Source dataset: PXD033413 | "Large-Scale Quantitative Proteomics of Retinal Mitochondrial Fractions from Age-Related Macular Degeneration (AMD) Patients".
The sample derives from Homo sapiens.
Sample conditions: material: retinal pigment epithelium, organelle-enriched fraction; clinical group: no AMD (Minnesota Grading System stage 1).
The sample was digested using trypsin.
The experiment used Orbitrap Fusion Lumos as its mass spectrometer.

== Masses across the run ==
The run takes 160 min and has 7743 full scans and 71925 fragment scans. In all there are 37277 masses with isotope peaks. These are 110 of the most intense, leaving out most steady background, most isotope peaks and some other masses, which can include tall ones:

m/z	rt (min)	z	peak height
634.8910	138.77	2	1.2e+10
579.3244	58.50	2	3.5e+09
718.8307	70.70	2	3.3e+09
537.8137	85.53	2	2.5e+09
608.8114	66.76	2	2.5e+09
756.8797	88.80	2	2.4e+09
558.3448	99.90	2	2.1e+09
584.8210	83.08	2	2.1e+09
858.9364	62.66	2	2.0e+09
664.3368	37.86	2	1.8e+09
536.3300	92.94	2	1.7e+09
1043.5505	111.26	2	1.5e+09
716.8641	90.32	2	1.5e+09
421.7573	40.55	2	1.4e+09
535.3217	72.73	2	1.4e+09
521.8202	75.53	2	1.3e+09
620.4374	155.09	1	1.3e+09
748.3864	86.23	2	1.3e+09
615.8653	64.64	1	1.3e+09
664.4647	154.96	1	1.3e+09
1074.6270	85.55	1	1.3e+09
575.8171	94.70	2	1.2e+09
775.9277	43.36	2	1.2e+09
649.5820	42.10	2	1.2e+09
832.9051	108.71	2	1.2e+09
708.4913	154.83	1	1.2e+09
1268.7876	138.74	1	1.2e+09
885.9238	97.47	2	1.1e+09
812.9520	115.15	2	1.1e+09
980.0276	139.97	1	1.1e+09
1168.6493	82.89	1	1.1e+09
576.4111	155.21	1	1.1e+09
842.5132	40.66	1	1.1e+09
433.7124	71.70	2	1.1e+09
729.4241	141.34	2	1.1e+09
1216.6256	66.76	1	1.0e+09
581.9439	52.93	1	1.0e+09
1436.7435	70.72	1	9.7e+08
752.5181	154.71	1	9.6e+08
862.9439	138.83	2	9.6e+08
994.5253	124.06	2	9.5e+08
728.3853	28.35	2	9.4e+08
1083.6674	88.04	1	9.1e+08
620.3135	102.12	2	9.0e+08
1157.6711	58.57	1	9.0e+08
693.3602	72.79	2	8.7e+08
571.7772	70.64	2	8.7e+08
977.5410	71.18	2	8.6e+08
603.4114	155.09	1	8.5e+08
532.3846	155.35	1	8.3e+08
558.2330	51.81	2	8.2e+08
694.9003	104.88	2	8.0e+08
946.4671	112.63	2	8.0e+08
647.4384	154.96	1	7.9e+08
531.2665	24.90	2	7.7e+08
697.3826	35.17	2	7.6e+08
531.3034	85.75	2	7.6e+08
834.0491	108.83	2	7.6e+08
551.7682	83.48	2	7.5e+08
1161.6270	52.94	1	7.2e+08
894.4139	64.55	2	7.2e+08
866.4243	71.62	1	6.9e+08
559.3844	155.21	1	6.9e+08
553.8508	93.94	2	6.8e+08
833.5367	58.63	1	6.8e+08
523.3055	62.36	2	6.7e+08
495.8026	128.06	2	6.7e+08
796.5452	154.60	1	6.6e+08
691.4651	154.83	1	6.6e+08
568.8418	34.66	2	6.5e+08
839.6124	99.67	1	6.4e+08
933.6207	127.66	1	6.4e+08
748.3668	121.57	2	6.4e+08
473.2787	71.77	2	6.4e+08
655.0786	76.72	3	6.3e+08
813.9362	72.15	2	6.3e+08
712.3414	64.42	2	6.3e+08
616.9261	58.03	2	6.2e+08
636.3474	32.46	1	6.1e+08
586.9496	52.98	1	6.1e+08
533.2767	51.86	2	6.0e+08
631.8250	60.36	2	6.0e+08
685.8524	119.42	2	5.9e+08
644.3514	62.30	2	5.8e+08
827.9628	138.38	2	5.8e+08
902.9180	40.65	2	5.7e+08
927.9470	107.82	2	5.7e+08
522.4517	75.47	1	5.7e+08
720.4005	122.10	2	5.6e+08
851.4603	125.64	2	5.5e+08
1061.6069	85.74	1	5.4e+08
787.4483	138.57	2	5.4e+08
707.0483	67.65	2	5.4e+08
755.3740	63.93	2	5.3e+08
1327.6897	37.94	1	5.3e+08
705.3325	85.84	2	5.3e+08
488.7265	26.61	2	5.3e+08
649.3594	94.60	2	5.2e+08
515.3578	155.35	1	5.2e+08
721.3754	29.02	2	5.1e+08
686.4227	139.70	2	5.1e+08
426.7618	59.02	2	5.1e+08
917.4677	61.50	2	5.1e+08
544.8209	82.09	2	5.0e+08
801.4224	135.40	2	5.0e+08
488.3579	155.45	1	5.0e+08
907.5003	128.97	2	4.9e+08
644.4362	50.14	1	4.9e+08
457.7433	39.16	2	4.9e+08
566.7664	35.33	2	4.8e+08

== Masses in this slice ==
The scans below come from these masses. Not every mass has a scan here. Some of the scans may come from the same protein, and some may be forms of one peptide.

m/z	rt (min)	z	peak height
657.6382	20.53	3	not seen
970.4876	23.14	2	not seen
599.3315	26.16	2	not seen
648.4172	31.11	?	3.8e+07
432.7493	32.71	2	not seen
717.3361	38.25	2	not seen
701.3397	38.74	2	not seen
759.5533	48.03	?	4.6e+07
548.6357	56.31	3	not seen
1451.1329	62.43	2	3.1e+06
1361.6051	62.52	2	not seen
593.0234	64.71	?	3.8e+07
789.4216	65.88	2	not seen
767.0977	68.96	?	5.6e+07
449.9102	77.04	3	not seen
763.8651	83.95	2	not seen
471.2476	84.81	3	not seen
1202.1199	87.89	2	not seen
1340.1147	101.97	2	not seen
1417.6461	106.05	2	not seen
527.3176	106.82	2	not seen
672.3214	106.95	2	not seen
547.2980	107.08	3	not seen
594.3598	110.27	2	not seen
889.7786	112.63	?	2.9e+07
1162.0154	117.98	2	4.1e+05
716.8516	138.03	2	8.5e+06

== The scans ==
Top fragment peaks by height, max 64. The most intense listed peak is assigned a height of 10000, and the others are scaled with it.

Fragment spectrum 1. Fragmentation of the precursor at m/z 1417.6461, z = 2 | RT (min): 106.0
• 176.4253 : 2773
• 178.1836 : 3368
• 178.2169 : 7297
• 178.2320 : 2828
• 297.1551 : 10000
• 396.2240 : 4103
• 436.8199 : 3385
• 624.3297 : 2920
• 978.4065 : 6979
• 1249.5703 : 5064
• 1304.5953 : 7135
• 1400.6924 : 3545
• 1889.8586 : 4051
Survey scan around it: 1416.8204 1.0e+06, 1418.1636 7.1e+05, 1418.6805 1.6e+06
Call: LDPAQVYASGPNAWDTAVHDASEEYK
Chance of being right: 60%
Protein: Transmembrane protein 222 (TMEM222, Q9H0R3), if the peptide is right
Annotation:
| m/z | ion |
|---|---|
| 297.16 | int. PAQ |
| 978.41 | y8 |
| 1249.57 | y11 |
| 396.22 | int. PAQV |
| 1889.86 | y17 |
| 624.33 | b6 |

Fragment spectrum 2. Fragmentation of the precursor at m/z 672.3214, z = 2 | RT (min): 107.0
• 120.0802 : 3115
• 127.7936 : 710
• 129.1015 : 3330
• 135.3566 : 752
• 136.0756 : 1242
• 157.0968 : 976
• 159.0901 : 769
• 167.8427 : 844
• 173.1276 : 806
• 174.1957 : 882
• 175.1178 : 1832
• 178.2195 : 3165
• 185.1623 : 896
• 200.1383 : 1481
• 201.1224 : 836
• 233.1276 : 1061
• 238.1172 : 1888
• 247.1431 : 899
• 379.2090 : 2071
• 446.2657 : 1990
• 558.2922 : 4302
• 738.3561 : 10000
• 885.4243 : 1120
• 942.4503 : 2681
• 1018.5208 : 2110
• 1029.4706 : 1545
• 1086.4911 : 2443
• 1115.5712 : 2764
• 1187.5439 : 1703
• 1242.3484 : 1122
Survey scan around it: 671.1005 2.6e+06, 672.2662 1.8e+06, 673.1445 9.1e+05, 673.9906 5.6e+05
Call: GVTGSGFPFDFGR
Chance of being right: 99%
Protein: TBC1 domain family member 2B (TBC1D2B, Q9UPU7)
Annotation:
| m/z | ion |
|---|---|
| 738.36 | y6 |
| 129.10 | a2 |
| 120.08 | Imm-F |
| 942.45 | y8 |
| 1086.49 | y10 |
| 379.21 | y3 |
| 175.12 | y1 |
| 1187.54 | y11 |
| 1029.47 | y9 |
| 885.42 | y7 |
| 157.10 | b2 |
| 201.12 | int. VT |
| 173.13 | int. VT-CO |

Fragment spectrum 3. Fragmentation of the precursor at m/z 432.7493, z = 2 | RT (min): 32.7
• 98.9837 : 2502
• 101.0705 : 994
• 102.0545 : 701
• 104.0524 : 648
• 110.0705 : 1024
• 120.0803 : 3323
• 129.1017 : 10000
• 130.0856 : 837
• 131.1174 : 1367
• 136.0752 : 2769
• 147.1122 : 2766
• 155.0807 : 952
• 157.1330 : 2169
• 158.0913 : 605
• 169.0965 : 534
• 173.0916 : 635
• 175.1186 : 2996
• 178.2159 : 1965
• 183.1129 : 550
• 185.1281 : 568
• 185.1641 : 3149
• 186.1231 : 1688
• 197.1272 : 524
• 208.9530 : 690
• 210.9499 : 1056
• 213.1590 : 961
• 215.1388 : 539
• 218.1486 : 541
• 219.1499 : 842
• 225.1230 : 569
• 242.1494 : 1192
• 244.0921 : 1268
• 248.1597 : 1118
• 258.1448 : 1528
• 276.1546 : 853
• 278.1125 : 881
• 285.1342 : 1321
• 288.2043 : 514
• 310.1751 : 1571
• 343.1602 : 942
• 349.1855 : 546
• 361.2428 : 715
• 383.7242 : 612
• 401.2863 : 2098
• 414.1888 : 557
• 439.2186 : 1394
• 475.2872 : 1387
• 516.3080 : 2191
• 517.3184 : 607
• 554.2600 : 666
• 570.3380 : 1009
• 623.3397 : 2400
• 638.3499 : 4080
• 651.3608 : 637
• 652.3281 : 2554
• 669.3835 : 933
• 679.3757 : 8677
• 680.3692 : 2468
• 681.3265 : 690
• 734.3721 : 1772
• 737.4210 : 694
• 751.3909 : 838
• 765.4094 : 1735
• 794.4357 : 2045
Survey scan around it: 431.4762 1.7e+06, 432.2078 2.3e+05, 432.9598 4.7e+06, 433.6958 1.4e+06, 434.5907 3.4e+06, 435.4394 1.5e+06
Call: GKYDLLR
Chance of being right: 75%
Annotation:
| m/z | ion |
|---|---|
| 679.38 | y5 |
| 175.12 | y1 |
| 136.08 | Imm-Y |
| 516.31 | y4 |
| 401.29 | y3 |
| 186.12 | b2 |
| 158.09 | y1-NH3 |
| 349.19 | b3 |
| 169.10 | b2-NH3 |
| 288.20 | y2 |

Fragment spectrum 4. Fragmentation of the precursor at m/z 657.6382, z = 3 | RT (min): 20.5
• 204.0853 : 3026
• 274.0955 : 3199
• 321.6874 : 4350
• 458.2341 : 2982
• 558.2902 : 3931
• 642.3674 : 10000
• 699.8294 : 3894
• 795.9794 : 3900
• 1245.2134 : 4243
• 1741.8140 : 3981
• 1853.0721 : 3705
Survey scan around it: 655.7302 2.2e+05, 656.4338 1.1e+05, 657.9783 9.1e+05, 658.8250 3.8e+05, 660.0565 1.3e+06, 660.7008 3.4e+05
Call: KAEEDPEAADSGEPQNKR
Chance of being right: 60%
Protein: Telomeric repeat-binding factor 2-interacting protein 1 (TERF2IP, Q9NYB0), if the peptide is right
Annotation:
| m/z | ion |
|---|---|
| 642.37 | y5 |
| 321.69 | y5++ |
| 699.83 | y13++ |
| 458.23 | y8++ |

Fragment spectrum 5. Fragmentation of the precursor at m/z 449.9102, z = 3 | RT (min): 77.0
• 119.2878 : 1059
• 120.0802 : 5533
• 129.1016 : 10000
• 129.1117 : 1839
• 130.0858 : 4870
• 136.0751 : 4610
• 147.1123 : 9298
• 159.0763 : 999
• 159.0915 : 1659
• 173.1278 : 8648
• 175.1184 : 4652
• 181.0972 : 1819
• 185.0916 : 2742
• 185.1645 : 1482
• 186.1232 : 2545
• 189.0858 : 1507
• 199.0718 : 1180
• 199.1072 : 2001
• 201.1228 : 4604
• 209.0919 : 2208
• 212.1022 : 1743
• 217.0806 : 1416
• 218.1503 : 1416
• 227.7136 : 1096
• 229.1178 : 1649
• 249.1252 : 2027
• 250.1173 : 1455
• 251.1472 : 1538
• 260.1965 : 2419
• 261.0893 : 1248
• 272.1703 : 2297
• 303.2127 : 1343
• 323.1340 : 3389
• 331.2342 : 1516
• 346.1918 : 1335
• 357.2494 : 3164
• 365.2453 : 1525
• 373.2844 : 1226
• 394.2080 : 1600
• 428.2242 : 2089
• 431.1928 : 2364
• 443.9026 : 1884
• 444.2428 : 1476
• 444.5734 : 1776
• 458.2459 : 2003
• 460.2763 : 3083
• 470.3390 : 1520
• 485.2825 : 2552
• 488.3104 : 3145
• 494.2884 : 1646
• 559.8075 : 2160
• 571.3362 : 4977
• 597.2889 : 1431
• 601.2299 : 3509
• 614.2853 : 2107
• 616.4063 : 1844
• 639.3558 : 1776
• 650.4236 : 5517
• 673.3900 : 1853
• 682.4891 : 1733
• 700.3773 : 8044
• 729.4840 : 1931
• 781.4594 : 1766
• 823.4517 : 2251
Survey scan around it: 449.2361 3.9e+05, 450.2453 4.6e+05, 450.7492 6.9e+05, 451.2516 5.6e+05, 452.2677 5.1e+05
Call: QTMEELKDLLK
Chance of being right: 99%
Protein: Hepatocyte growth factor-regulated tyrosine kinase substrate (HGS, O14964)
Annotation:
| m/z | ion |
|---|---|
| 129.10 | y1-H2O |
| 147.11 | y1 |
| 130.09 | y1-NH3 |
| 601.23 | b5-H2O |
| 488.31 | y4 |
| 485.28 | y8-H2O++ |
| 260.20 | y2 |
| 559.81 | y9++ |
| 729.48 | y6 |
| 443.90 | precursor-H2O+++ |
| 616.41 | y5 |
| 212.10 | b2-H2O |
| 494.29 | y8++ |
| 365.25 | y6++ |
| 373.28 | y3 |

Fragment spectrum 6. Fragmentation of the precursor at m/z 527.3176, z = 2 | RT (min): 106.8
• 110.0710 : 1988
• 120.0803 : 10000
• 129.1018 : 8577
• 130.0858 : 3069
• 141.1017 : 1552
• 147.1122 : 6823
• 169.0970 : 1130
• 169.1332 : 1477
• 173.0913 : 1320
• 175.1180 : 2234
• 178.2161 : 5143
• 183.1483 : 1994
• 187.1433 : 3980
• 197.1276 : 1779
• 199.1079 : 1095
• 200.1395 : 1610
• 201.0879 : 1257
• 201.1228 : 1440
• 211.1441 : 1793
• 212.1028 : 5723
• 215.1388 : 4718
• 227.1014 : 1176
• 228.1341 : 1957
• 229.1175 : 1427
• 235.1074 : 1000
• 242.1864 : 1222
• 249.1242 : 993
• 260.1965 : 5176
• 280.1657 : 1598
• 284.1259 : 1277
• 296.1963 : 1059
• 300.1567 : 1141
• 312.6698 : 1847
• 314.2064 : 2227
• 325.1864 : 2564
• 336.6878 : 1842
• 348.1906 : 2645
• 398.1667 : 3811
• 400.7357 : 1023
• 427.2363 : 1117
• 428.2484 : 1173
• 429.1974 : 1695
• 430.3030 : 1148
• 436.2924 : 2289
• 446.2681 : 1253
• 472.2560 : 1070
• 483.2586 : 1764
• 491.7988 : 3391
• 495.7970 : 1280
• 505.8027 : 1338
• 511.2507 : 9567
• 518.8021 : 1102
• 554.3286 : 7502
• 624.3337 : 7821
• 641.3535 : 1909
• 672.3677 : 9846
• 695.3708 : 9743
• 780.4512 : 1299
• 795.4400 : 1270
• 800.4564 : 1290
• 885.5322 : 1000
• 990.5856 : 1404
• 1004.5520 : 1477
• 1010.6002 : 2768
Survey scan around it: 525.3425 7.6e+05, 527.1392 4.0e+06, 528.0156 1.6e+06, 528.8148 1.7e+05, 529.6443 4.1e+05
Call: PDAVLQAVIK
Chance of being right: 90%
Next best: PADVLQAVIK - 5%
The peaks leave doubt about the order of one residue pair.
Protein: E3 ubiquitin-protein ligase NRDP1 (RNF41, Q9H4P4)
Annotation for the first candidate:
| m/z | ion |
|---|---|
| 695.37 | b7 |
| 129.10 | y1-H2O |
| 624.33 | b6 |
| 147.11 | y1 |
| 260.20 | y2 |
| 130.09 | y1-NH3 |
| 284.13 | b3 |
| 242.19 | y2-H2O |
| 430.30 | y4 |
| 518.80 | precursor-NH3++ |

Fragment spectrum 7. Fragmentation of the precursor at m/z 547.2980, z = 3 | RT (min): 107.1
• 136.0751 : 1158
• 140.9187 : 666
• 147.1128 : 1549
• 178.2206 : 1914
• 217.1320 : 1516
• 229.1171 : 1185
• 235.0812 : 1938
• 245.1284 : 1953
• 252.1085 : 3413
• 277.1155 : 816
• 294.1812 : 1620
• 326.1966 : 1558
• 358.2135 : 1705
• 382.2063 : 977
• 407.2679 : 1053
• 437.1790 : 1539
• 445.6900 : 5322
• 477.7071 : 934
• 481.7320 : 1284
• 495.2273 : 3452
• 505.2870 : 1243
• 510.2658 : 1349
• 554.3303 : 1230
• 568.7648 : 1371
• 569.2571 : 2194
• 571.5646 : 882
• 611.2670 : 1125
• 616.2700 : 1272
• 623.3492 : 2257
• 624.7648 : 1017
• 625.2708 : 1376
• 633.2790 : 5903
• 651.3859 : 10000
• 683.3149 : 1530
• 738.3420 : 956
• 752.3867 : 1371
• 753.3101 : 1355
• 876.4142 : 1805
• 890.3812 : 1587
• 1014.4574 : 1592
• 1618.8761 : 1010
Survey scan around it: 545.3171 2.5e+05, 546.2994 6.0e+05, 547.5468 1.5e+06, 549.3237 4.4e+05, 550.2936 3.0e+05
Call: VKDTFNGNLPFLFK
Chance of being right: 90%
Protein: Mannose-6-phosphate isomerase (MPI, P34949)
Annotation:
| m/z | ion |
|---|---|
| 651.39 | y5 |
| 876.41 | b8 |
| 358.21 | int. LPF |
| 294.18 | y2 |
| 326.20 | y5++ |
| 147.11 | y1 |
| 554.33 | y4 |
| 407.27 | y3 |
| 382.21 | int. GNLP |

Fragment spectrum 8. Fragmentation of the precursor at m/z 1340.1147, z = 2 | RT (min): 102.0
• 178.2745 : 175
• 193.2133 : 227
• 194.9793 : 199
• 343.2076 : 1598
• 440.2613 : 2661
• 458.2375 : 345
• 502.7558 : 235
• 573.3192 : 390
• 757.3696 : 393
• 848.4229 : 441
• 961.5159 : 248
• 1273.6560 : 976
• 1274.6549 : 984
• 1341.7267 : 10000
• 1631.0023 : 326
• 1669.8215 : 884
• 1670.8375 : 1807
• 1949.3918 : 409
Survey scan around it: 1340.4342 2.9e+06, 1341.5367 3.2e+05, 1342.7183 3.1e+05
Call: GAVFEGC[+57.0215]GMTPNANPSQIYNIDPAR
Chance of being right: 90%
Protein: Serine--tRNA ligase, mitochondrial (SARS2, Q9NP81)
Annotation:
| m/z | ion |
|---|---|
| 343.21 | y3 |
| 1274.65 | y11 M+1 |
| 1273.66 | y11 |
| 1669.82 | y15 |
| 848.42 | y7 |
| 458.24 | y4 |
| 961.52 | y8 |

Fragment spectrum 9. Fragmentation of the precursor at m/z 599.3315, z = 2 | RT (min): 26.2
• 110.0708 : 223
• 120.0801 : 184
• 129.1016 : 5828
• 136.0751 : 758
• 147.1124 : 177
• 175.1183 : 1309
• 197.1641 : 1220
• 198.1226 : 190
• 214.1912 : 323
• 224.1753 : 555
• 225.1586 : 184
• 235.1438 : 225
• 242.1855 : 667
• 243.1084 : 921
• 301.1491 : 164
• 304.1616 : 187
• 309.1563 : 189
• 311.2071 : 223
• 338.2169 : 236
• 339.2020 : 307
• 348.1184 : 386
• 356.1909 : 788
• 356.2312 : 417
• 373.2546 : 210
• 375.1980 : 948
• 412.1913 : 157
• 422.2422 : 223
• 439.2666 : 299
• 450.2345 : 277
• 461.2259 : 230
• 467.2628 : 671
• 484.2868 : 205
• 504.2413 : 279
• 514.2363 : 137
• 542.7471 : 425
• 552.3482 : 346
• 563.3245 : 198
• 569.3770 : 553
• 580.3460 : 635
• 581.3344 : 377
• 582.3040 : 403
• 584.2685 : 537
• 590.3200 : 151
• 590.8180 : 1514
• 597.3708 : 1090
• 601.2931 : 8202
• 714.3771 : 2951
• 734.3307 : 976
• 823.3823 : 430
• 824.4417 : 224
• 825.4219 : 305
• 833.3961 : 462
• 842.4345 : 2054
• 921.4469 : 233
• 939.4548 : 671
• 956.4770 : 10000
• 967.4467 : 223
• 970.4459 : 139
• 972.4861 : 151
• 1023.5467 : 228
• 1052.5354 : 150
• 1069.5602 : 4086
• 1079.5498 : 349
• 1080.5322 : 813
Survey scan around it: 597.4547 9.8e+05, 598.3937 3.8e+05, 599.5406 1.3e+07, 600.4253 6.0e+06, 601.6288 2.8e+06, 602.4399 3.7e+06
Call: KINQLPEAER
Chance of being right: 99%
Protein: Transmembrane protein 126A (TMEM126A, Q9H061)
Annotation:
| m/z | ion |
|---|---|
| 956.48 | y8 |
| 601.29 | y5 |
| 1069.56 | y9 |
| 714.38 | y6 |
| 842.43 | y7 |
| 590.82 | precursor-NH3++ |
| 175.12 | y1 |
| 597.37 | b5 |
| 375.20 | y3 |
| 243.11 | int. NQ |
| 356.19 | int. INQ |
| 467.26 | b4-NH3 |
| 939.45 | y8-NH3 |
| 242.19 | b2 |
| 580.35 | b5-NH3 |
| 224.18 | b2-H2O |
| 569.38 | a5 |
| 584.27 | y5-NH3 |
| 356.23 | b3 |
| 214.19 | a2 |
| 339.20 | b3-NH3 |
| 504.24 | y4 |
| 338.22 | b3-H2O |
| 1023.55 | b9 |
| 484.29 | b4 |
| 304.16 | y2 |
| 225.16 | b2-NH3 |
| 301.15 | y5++ |
| 1052.54 | y9-NH3 |

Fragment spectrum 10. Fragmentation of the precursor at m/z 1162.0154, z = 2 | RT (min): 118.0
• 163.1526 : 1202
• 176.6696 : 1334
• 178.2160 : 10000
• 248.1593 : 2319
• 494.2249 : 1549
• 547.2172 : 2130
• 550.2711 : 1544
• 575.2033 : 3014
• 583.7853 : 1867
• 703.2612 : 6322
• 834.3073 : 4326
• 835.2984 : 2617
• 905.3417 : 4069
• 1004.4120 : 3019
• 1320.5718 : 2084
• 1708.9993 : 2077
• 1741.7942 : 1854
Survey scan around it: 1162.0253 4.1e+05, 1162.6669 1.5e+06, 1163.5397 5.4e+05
Call: C[+39.9949]FFHQMAVEQGQAGLAAMDTK
Chance of being right: 35%
Protein: Proline dehydrogenase 1, mitochondrial (PRODH, O43272), if the peptide is right
Annotation:
| m/z | ion |
|---|---|
| 703.26 | b5 |
| 834.31 | b6 |
| 905.34 | b7 |
| 1004.41 | b8 |
| 575.20 | b4 |
| 248.16 | y2 |
| 494.22 | y4 |

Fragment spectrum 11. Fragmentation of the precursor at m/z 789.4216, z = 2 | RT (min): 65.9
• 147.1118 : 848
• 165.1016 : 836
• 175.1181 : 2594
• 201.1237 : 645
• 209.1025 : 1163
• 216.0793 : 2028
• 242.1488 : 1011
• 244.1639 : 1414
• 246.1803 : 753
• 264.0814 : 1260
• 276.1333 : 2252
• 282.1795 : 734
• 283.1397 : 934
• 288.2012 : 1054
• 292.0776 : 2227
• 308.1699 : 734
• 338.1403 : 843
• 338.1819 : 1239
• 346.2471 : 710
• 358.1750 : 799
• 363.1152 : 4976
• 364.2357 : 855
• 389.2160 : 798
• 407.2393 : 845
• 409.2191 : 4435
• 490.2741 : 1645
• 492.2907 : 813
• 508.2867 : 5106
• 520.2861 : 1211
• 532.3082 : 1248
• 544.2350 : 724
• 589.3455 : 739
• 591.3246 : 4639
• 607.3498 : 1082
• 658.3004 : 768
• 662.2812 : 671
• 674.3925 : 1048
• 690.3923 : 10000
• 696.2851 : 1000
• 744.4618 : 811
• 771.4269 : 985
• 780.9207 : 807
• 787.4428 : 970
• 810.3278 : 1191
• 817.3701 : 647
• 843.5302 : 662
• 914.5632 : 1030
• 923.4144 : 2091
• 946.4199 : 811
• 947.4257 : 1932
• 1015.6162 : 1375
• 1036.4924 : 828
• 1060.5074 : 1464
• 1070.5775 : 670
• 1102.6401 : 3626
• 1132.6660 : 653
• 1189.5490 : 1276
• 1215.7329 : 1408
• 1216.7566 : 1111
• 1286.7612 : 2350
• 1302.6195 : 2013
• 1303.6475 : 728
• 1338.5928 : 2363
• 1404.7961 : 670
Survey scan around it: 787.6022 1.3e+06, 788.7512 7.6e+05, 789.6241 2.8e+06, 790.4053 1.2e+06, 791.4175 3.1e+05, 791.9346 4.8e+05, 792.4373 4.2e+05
Call: C[+57.0215]MALSTAVLVGEAKK
Chance of being right: 99%
Protein: Methylmalonate-semialdehyde/malonate-semialdehyde dehydrogenase [acylating], mitochondrial (ALDH6A1, Q02252)
Annotation:
| m/z | ion |
|---|---|
| 363.12 | b3 |
| 1102.64 | y11 |
| 1286.76 | y13 |
| 292.08 | b2 |
| 1215.73 | y12 |
| 1015.62 | y10 |
| 264.08 | a2 |
| 532.31 | y5 |
| 914.56 | y9 |
| 147.11 | y1 |
| 744.46 | y7 |
| 780.92 | precursor-NH3++ |
| 1303.65 | b13 |
| 346.25 | y3 |
| 843.53 | y8 |

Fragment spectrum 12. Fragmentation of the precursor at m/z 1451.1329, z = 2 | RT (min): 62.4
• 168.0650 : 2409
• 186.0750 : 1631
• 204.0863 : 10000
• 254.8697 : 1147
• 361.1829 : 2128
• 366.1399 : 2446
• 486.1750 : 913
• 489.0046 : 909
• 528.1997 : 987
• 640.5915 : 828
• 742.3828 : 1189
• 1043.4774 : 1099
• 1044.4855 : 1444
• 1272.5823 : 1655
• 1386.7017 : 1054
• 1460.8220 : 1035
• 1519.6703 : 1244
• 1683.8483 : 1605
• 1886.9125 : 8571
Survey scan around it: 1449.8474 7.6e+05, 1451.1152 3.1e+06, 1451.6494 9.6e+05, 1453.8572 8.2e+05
Call: LAN[+1216.4229]LTQGEDQYYLR selected as M+1
Chance of being right: 90%
Protein: Clusterin (CLU, P10909)
Annotation:
| m/z | ion |
|---|---|
| 204.09 | HexNAc oxonium |
| 1886.91 | Y1 |
| 366.14 | HexHexNAc oxonium |
| 168.07 | HexNAc-2H2O oxonium |
| 1272.58 | y10 |
| 186.08 | HexNAc-H2O oxonium |
| 1683.85 | Y0 |
| 1044.49 | y8 M+1 |
| 742.38 | y5 |
| 1043.48 | y8 |
| 528.20 | Hex2HexNAc oxonium |

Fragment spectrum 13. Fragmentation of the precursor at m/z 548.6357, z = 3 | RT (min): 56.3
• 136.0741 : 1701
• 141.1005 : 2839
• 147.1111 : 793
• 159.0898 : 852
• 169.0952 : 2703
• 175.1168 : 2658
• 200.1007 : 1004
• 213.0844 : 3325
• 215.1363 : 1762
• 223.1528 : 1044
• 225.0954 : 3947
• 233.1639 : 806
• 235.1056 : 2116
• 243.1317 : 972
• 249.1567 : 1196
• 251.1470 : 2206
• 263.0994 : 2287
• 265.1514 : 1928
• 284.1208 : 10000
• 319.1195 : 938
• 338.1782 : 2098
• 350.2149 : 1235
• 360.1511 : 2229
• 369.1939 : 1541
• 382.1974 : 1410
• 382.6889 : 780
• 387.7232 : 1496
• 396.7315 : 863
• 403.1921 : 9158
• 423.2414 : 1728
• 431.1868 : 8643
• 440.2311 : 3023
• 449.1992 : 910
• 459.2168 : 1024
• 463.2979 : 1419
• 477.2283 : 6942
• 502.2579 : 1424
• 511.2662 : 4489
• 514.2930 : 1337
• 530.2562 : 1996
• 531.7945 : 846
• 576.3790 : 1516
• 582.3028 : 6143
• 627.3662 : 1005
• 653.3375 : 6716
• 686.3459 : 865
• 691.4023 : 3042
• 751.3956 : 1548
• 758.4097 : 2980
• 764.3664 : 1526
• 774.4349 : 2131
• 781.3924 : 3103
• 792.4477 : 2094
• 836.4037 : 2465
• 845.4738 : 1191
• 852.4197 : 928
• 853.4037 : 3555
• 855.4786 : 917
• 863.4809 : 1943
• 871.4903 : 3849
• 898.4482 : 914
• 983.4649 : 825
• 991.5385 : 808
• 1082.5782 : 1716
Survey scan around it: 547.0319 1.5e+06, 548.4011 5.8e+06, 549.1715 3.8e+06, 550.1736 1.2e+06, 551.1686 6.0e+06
Call: HLVLLDTAQAAAAGHR
Chance of being right: 99%
Protein: Lysosomal alpha-mannosidase (MAN2B1, O00754)
Annotation:
| m/z | ion |
|---|---|
| 653.34 | y7 |
| 582.30 | y6 |
| 511.27 | y5 |
| 781.39 | y8 |
| 691.40 | b6 |
| 440.23 | y4 |
| 175.12 | y1 |
| 251.15 | b2 |
| 774.43 | b7-H2O |
| 792.45 | b7 |
| 863.48 | b8 |
| 423.24 | b8-H2O++ |
| 369.19 | y3 |
| 764.37 | y8-NH3 |
| 576.38 | b5 |
| 387.72 | b7-H2O++ |
| 463.30 | b4 |
| 350.21 | b3 |
| 845.47 | b8-H2O |
| 223.15 | a2 |
| 200.10 | int. AAG |
| 396.73 | b7++ |
| 531.79 | b10++ |
| 991.54 | b9 |
| 382.69 | y8-NH3++ |

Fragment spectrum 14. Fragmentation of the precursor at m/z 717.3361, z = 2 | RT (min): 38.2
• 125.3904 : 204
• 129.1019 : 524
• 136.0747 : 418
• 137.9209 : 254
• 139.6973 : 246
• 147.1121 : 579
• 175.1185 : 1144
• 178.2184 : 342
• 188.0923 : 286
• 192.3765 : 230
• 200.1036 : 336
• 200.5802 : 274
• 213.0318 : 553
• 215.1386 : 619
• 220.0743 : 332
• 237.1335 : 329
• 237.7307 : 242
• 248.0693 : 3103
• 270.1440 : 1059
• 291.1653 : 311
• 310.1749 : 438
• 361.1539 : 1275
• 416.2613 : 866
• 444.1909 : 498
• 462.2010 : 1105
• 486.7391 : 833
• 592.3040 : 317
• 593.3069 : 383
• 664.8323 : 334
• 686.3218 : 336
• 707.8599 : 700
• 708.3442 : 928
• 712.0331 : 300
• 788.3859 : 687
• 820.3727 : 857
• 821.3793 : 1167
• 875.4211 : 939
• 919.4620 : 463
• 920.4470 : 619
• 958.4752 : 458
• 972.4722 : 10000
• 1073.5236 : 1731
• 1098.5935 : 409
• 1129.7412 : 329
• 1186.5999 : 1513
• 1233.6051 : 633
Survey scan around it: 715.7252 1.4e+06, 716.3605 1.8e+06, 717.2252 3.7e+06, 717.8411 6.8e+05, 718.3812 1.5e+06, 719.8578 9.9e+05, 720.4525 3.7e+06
Call: SC[+57.0215]LTPSGAEDLQR
Chance of being right: 99%
Protein: Retinol dehydrogenase 5 (RDH5, Q92781)
Annotation:
| m/z | ion |
|---|---|
| 972.47 | y9 |
| 248.07 | b2 |
| 1073.52 | y10 |
| 1186.60 | y11 |
| 361.15 | b3 |
| 175.12 | y1 |
| 462.20 | b4 |
| 875.42 | y8 |
| 416.26 | y3 |
| 486.74 | y9++ |
| 788.39 | y7 |
| 215.14 | int. LT |
| 444.19 | b4-H2O |
| 220.07 | a2 |

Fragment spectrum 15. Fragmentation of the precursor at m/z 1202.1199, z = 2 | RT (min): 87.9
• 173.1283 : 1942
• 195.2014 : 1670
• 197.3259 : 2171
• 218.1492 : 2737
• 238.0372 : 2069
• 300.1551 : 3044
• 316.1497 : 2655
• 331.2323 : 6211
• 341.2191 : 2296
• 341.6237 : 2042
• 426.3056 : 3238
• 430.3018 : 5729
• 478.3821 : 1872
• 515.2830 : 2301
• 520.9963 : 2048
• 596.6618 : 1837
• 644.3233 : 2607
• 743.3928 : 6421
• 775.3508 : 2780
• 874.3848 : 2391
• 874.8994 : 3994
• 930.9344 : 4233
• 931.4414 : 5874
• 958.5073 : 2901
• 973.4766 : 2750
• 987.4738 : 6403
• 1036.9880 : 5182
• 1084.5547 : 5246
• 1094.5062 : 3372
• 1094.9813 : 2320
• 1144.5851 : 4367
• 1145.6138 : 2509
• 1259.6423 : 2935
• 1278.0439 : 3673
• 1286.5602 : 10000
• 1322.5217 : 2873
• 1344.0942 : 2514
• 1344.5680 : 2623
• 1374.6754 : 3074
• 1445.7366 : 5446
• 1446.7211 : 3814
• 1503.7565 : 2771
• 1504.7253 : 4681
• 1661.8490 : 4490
Call: SKLDAEVSKWDDSGNDIIVLAK
Chance of being right: 99%
Protein: Catenin alpha-1 (CTNNA1, P35221)
Annotation:
| m/z | ion |
|---|---|
| 743.39 | b7 |
| 987.47 | b18++ |
| 331.23 | y3 |
| 931.44 | b17++ M+1 |
| 430.30 | y4 |
| 1445.74 | y13 |
| 1084.55 | b20-H2O++ |
| 1144.59 | b10 |
| 930.93 | b17++ |
| 1374.68 | b12 |
| 300.16 | int. LDA |
| 1259.64 | b11 |
| 958.51 | b9 |
| 218.15 | y2 |
| 316.15 | int. EVS |
| 644.32 | b6 |
| 874.38 | b16++ |
| 515.28 | b5 |

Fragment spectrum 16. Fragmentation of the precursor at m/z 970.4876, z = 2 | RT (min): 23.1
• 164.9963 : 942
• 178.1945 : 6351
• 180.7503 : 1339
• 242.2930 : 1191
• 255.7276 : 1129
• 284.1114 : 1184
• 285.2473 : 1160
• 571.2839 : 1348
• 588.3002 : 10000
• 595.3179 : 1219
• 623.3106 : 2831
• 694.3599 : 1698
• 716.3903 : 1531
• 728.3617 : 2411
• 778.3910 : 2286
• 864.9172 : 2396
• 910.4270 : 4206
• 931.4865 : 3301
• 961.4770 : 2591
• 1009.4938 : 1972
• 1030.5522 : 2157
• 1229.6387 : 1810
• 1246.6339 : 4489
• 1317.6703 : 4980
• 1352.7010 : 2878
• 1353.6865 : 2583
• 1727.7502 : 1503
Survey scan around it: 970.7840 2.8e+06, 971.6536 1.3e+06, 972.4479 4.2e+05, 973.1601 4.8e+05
Call: VIGDTHASEVSQKPNTEK
Chance of being right: 90%
Protein: Transport and Golgi organization protein 1 homolog (MIA3, Q5JRA6)
Annotation:
| m/z | ion |
|---|---|
| 588.30 | y5 |
| 1317.67 | y12 |
| 1246.63 | y11 |
| 910.43 | b9 |
| 931.49 | y8 |
| 1352.70 | b13 |
| 623.31 | b6 |
| 961.48 | precursor-H2O++ |
| 778.39 | y14++ |
| 1030.55 | y9 |
| 1009.49 | b10 |
| 694.36 | b7 |
| 716.39 | y6 |
| 595.32 | a6 |

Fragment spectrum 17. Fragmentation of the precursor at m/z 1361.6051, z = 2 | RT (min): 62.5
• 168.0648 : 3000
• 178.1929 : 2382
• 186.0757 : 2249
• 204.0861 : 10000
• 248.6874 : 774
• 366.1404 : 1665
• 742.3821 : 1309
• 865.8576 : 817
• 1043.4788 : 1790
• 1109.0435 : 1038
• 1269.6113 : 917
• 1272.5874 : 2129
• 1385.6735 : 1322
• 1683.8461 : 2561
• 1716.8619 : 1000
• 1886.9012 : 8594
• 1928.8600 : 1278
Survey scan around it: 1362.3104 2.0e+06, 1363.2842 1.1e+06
Call: LANLTQGEDQYYLR plus an N-glycan near 1038 Da; its composition is open
Chance of being right: 90%
Protein: Clusterin (CLU, P10909)
Annotation:
| m/z | ion |
|---|---|
| 204.09 | HexNAc oxonium |
| 1886.90 | Y1 |
| 168.06 | HexNAc-2H2O oxonium |
| 1683.85 | Y0 |
| 186.08 | HexNAc-H2O oxonium |
| 1272.59 | y10 |
| 1043.48 | y8 |
| 366.14 | HexHexNAc oxonium |
| 1385.67 | y11 |
| 742.38 | y5 |

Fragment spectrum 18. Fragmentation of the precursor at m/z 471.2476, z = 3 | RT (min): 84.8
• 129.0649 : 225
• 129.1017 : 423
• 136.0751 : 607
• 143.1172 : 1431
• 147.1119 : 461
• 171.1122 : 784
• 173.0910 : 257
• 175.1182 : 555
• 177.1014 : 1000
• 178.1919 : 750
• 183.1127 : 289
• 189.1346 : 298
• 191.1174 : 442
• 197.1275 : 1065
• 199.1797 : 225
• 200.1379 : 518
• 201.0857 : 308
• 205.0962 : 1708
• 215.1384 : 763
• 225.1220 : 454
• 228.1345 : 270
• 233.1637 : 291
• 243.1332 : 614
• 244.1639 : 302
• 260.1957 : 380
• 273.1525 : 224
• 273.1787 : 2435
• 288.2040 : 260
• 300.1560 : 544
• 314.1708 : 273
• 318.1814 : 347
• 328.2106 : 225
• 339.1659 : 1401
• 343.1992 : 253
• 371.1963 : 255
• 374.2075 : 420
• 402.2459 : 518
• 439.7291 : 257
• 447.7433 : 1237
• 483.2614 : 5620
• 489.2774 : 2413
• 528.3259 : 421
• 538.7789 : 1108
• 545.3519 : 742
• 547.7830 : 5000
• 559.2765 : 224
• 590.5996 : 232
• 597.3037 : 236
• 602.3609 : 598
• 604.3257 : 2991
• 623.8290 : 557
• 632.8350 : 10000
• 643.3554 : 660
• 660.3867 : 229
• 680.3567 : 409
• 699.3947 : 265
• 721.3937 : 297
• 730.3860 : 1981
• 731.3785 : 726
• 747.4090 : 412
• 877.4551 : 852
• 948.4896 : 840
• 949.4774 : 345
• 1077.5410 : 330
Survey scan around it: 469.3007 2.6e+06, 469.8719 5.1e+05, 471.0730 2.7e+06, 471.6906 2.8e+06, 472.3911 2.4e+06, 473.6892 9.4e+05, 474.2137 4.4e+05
Call: FGLEAFSDSLR[+14.0157]R
Chance of being right: 80%
Next best: FGLEAFSDSLRR[+14.0157] - 5%
The peaks do not settle the modification site.
Protein: Retinol dehydrogenase 5 (RDH5, Q92781)
Annotation for the first candidate:
| m/z | ion |
|---|---|
| 632.84 | y11++ |
| 483.26 | y8++ |
| 547.78 | y9++ |
| 604.33 | y10++ |
| 273.18 | y4++ |
| 730.39 | y6-NH3 |
| 205.10 | b2 |
| 143.12 | int. GL-CO |
| 447.74 | y7++ |
| 538.78 | y9-H2O++ |
| 177.10 | a2 |
| 877.46 | y7-NH3 |
| 948.49 | y8-NH3 |
| 171.11 | int. GL |
| 215.14 | int. LE-CO |
| 545.35 | y4 |
| 643.36 | y5-NH3 |
| 243.13 | int. LE |
| 623.83 | y11-H2O++ |
| 175.12 | y1 |
| 300.16 | int. GLE |
| 225.12 | int. LE-H2O |
| 528.33 | y4-NH3 |
| 374.21 | y6++ |
| 747.41 | y6 |
| 318.18 | b3 |
| 1077.54 | y9-NH3 |
| 201.09 | int. EA |
| 314.17 | int. LEA |
| 173.09 | int. EA-CO |
| 328.21 | y2-NH3 |

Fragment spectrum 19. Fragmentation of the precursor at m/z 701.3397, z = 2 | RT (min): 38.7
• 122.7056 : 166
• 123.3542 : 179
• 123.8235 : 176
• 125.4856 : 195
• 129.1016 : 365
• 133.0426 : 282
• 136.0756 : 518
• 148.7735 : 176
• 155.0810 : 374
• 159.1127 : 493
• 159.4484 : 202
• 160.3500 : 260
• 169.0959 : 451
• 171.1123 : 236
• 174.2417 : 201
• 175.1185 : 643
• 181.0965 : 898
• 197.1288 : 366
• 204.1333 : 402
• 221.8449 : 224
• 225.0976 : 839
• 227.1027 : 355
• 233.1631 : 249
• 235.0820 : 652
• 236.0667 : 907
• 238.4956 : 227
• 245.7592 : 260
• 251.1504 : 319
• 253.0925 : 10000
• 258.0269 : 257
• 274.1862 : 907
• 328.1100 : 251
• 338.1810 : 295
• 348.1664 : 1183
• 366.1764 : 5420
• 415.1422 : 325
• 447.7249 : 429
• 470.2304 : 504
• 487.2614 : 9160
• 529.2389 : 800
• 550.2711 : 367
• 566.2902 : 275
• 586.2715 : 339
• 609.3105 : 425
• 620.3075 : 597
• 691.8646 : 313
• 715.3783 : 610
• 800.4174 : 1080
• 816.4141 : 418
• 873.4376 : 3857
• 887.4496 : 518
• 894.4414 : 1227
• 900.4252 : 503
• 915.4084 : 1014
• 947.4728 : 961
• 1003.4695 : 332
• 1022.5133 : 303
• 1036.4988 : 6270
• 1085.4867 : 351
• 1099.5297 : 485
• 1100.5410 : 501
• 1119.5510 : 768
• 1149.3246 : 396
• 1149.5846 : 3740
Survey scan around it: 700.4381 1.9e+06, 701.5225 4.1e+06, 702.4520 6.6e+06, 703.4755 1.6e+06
Call: DHLYGTLDPNTR
Chance of being right: 99%
Protein: Cytoplasmic dynein 1 heavy chain 1 (DYNC1H1, Q14204)
Annotation:
| m/z | ion |
|---|---|
| 253.09 | b2 |
| 487.26 | y4 |
| 1036.50 | y9 |
| 366.18 | b3 |
| 873.44 | y8 |
| 1149.58 | y10 |
| 348.17 | b3-H2O |
| 915.41 | b8 |
| 225.10 | a2 |
| 529.24 | b4 |
| 235.08 | b2-H2O |
| 175.12 | y1 |
| 715.38 | y6 |
| 136.08 | Imm-Y |
| 470.23 | y4-NH3 |
| 816.41 | y7 |
| 251.15 | int. HL |
| 338.18 | a3 |
| 566.29 | y10-H2O++ |

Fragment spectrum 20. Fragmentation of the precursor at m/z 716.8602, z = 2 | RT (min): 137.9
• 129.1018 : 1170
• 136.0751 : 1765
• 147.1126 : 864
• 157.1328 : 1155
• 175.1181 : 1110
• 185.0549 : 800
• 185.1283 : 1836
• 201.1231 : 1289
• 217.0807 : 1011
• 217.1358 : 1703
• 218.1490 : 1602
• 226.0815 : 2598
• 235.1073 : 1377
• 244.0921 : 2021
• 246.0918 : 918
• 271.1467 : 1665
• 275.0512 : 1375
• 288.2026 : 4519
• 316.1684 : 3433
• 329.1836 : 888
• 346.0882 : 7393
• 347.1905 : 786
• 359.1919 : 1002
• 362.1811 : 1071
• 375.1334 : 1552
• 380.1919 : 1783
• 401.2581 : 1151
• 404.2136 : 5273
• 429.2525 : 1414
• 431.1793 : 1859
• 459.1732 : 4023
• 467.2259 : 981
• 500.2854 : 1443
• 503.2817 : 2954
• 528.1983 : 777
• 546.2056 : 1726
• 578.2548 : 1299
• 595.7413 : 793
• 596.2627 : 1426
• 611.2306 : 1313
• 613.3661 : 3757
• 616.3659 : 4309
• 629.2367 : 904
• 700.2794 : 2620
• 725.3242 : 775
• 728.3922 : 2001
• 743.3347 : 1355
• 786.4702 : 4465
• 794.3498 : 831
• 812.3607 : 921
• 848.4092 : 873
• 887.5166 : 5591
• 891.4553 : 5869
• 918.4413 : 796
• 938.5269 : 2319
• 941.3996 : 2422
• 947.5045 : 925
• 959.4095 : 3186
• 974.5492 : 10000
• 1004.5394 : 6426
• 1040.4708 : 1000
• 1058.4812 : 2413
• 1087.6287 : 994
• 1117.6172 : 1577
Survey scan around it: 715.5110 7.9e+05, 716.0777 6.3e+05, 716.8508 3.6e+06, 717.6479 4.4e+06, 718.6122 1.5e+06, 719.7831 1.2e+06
Call: C[+39.9949]MALSTAVLVGEAK
Chance of being right: 75%
Protein: Methylmalonate-semialdehyde/malonate-semialdehyde dehydrogenase [acylating], mitochondrial (ALDH6A1, Q02252), if the peptide is right
Annotation:
| m/z | ion |
|---|---|
| 974.55 | y10 |
| 346.09 | b3 |
| 887.52 | y9 |
| 404.21 | y4 |
| 786.47 | y8 |
| 616.37 | y6 |
| 459.17 | b4 |
| 316.17 | int. MAL |
| 503.28 | y5 |
| 700.28 | b7-H2O |
| 431.18 | a4 |
| 185.13 | int. AL |
| 546.21 | b5 |
| 218.15 | y2 |
| 275.05 | b2 |
| 201.12 | y2-NH3 |
| 129.10 | y1-H2O |
| 157.13 | int. AL-CO |
| 359.19 | int. STAV |
| 1087.63 | y11 |
| 629.24 | b6-H2O |
| 329.18 | y3-H2O |
| 147.11 | y1 |
| 347.19 | y3 |
| 528.20 | b5-H2O |

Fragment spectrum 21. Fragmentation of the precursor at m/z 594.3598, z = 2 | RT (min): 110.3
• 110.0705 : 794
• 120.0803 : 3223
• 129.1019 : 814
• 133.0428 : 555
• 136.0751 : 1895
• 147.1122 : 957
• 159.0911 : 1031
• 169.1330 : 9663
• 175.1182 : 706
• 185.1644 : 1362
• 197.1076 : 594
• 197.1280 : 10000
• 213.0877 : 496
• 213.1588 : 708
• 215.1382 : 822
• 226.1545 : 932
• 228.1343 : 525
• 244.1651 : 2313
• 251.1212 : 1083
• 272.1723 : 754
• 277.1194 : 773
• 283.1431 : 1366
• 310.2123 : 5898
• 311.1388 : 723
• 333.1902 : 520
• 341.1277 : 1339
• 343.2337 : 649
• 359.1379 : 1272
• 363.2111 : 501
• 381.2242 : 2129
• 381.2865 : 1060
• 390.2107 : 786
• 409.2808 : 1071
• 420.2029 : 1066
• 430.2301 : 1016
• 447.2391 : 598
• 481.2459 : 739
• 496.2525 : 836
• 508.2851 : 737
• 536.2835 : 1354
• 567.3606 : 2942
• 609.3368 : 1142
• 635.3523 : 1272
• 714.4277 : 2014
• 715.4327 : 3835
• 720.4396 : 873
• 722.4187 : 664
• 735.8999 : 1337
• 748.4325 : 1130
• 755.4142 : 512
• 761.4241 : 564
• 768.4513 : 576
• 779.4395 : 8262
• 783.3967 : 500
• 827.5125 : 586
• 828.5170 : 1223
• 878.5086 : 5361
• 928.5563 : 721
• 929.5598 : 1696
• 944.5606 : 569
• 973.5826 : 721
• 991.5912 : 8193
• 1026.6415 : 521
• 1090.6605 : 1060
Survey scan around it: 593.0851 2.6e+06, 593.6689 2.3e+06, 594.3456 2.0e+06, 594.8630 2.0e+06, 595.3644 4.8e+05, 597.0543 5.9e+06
Call: VPEKKAPPPPK
Chance of being right: 80%
Protein: Titin (TTN, Q8WZ42), if the peptide is right
Annotation:
| m/z | ion |
|---|---|
| 197.13 | b2 |
| 169.13 | a2 |
| 991.59 | y9 |
| 244.17 | y2 |
| 147.11 | y1 |
| 226.15 | y2-H2O |
| 129.10 | y1-H2O |
| 973.58 | y9-H2O |
| 944.56 | b9 |

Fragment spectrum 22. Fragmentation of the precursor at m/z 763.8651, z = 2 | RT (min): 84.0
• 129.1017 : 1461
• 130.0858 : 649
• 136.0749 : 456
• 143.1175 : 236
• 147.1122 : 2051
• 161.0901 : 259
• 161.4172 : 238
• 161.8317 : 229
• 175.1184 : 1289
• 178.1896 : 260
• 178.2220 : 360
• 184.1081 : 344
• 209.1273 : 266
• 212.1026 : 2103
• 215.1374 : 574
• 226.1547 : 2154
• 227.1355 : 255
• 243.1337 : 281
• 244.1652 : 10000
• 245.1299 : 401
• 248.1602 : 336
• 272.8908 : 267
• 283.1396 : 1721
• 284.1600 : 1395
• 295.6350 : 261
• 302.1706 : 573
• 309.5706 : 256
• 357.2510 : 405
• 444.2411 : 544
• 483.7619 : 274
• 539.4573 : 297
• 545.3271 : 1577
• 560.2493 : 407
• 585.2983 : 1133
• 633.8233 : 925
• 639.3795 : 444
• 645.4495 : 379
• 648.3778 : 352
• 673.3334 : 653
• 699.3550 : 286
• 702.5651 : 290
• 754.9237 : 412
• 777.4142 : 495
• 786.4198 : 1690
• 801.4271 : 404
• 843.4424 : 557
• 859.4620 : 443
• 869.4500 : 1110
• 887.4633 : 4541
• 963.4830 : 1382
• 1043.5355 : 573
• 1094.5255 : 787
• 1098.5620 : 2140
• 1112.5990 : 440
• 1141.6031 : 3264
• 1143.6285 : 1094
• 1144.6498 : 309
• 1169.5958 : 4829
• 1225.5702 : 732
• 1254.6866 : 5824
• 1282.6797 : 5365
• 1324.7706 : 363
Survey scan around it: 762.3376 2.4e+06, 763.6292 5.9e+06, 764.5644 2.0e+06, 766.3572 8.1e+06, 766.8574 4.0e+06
Call: TSLMMGETMPSITK
Chance of being right: 90%
Protein: Methylmalonate-semialdehyde/malonate-semialdehyde dehydrogenase [acylating], mitochondrial (ALDH6A1, Q02252)
Annotation:
| m/z | ion |
|---|---|
| 147.11 | y1 |
| 545.33 | y5 |
| 129.10 | y1-H2O |
| 284.16 | b3-H2O |
| 963.48 | y9 |
| 1094.53 | y10 |
| 1225.57 | y11 |
| 130.09 | y1-NH3 |
| 302.17 | b3 |
| 777.41 | y7 |
| 248.16 | y2 |
| 161.09 | a2 |

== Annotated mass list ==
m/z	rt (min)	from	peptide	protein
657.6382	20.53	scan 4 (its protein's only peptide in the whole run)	KAEEDPEAADSGEPQNKR (uncertain)	TERF2IP, if the peptide is right (rests on one peptide)
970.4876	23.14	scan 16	VIGDTHASEVSQKPNTEK	MIA3
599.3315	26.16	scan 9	KINQLPEAER	TMEM126A
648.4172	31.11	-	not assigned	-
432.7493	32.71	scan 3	GKYDLLR (uncertain)	-
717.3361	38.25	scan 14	SC[+57.0215]LTPSGAEDLQR	RDH5
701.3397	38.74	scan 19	DHLYGTLDPNTR	DYNC1H1
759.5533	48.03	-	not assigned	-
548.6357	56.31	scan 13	HLVLLDTAQAAAAGHR	MAN2B1
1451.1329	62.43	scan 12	LAN[+1216.4229]LTQGEDQYYLR selected as M+1	CLU
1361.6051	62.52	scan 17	LANLTQGEDQYYLR plus an N-glycan near 1038 Da; its composition is open	CLU
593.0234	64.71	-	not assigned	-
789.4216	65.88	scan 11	C[+57.0215]MALSTAVLVGEAKK	ALDH6A1
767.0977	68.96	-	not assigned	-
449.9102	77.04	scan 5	QTMEELKDLLK	HGS
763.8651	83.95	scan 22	TSLMMGETMPSITK	ALDH6A1
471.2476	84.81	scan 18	FGLEAFSDSLR[+14.0157]R (site uncertain)	RDH5
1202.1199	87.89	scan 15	SKLDAEVSKWDDSGNDIIVLAK	CTNNA1
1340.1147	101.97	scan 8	GAVFEGC[+57.0215]GMTPNANPSQIYNIDPAR	SARS2
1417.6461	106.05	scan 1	LDPAQVYASGPNAWDTAVHDASEEYK (uncertain)	TMEM222, if the peptide is right
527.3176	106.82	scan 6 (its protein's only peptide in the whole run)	PDAVLQAVIK	RNF41 (rests on one peptide)
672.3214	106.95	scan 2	GVTGSGFPFDFGR	TBC1D2B
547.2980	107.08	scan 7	VKDTFNGNLPFLFK	MPI
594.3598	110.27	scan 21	VPEKKAPPPPK (uncertain)	TTN, if the peptide is right
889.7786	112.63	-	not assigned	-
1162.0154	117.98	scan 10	C[+39.9949]FFHQMAVEQGQAGLAAMDTK (only a guess)	PRODH, if the peptide is right
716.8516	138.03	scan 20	C[+39.9949]MALSTAVLVGEAK (uncertain)	ALDH6A1, if the peptide is right

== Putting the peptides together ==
- Scans 11 and 22: 2 peptides of Methylmalonate-semialdehyde/malonate-semialdehyde dehydrogenase [acylating], mitochondrial (ALDH6A1, Q02252). These scans cover residues 152-165 and 317-331 of its 535 residues. Scan 20 may belong here too.
- Scans 14 and 18: 2 peptides of Retinol dehydrogenase 5 (RDH5, Q92781). These scans cover residues 58-70 and 180-191 of its 318 residues.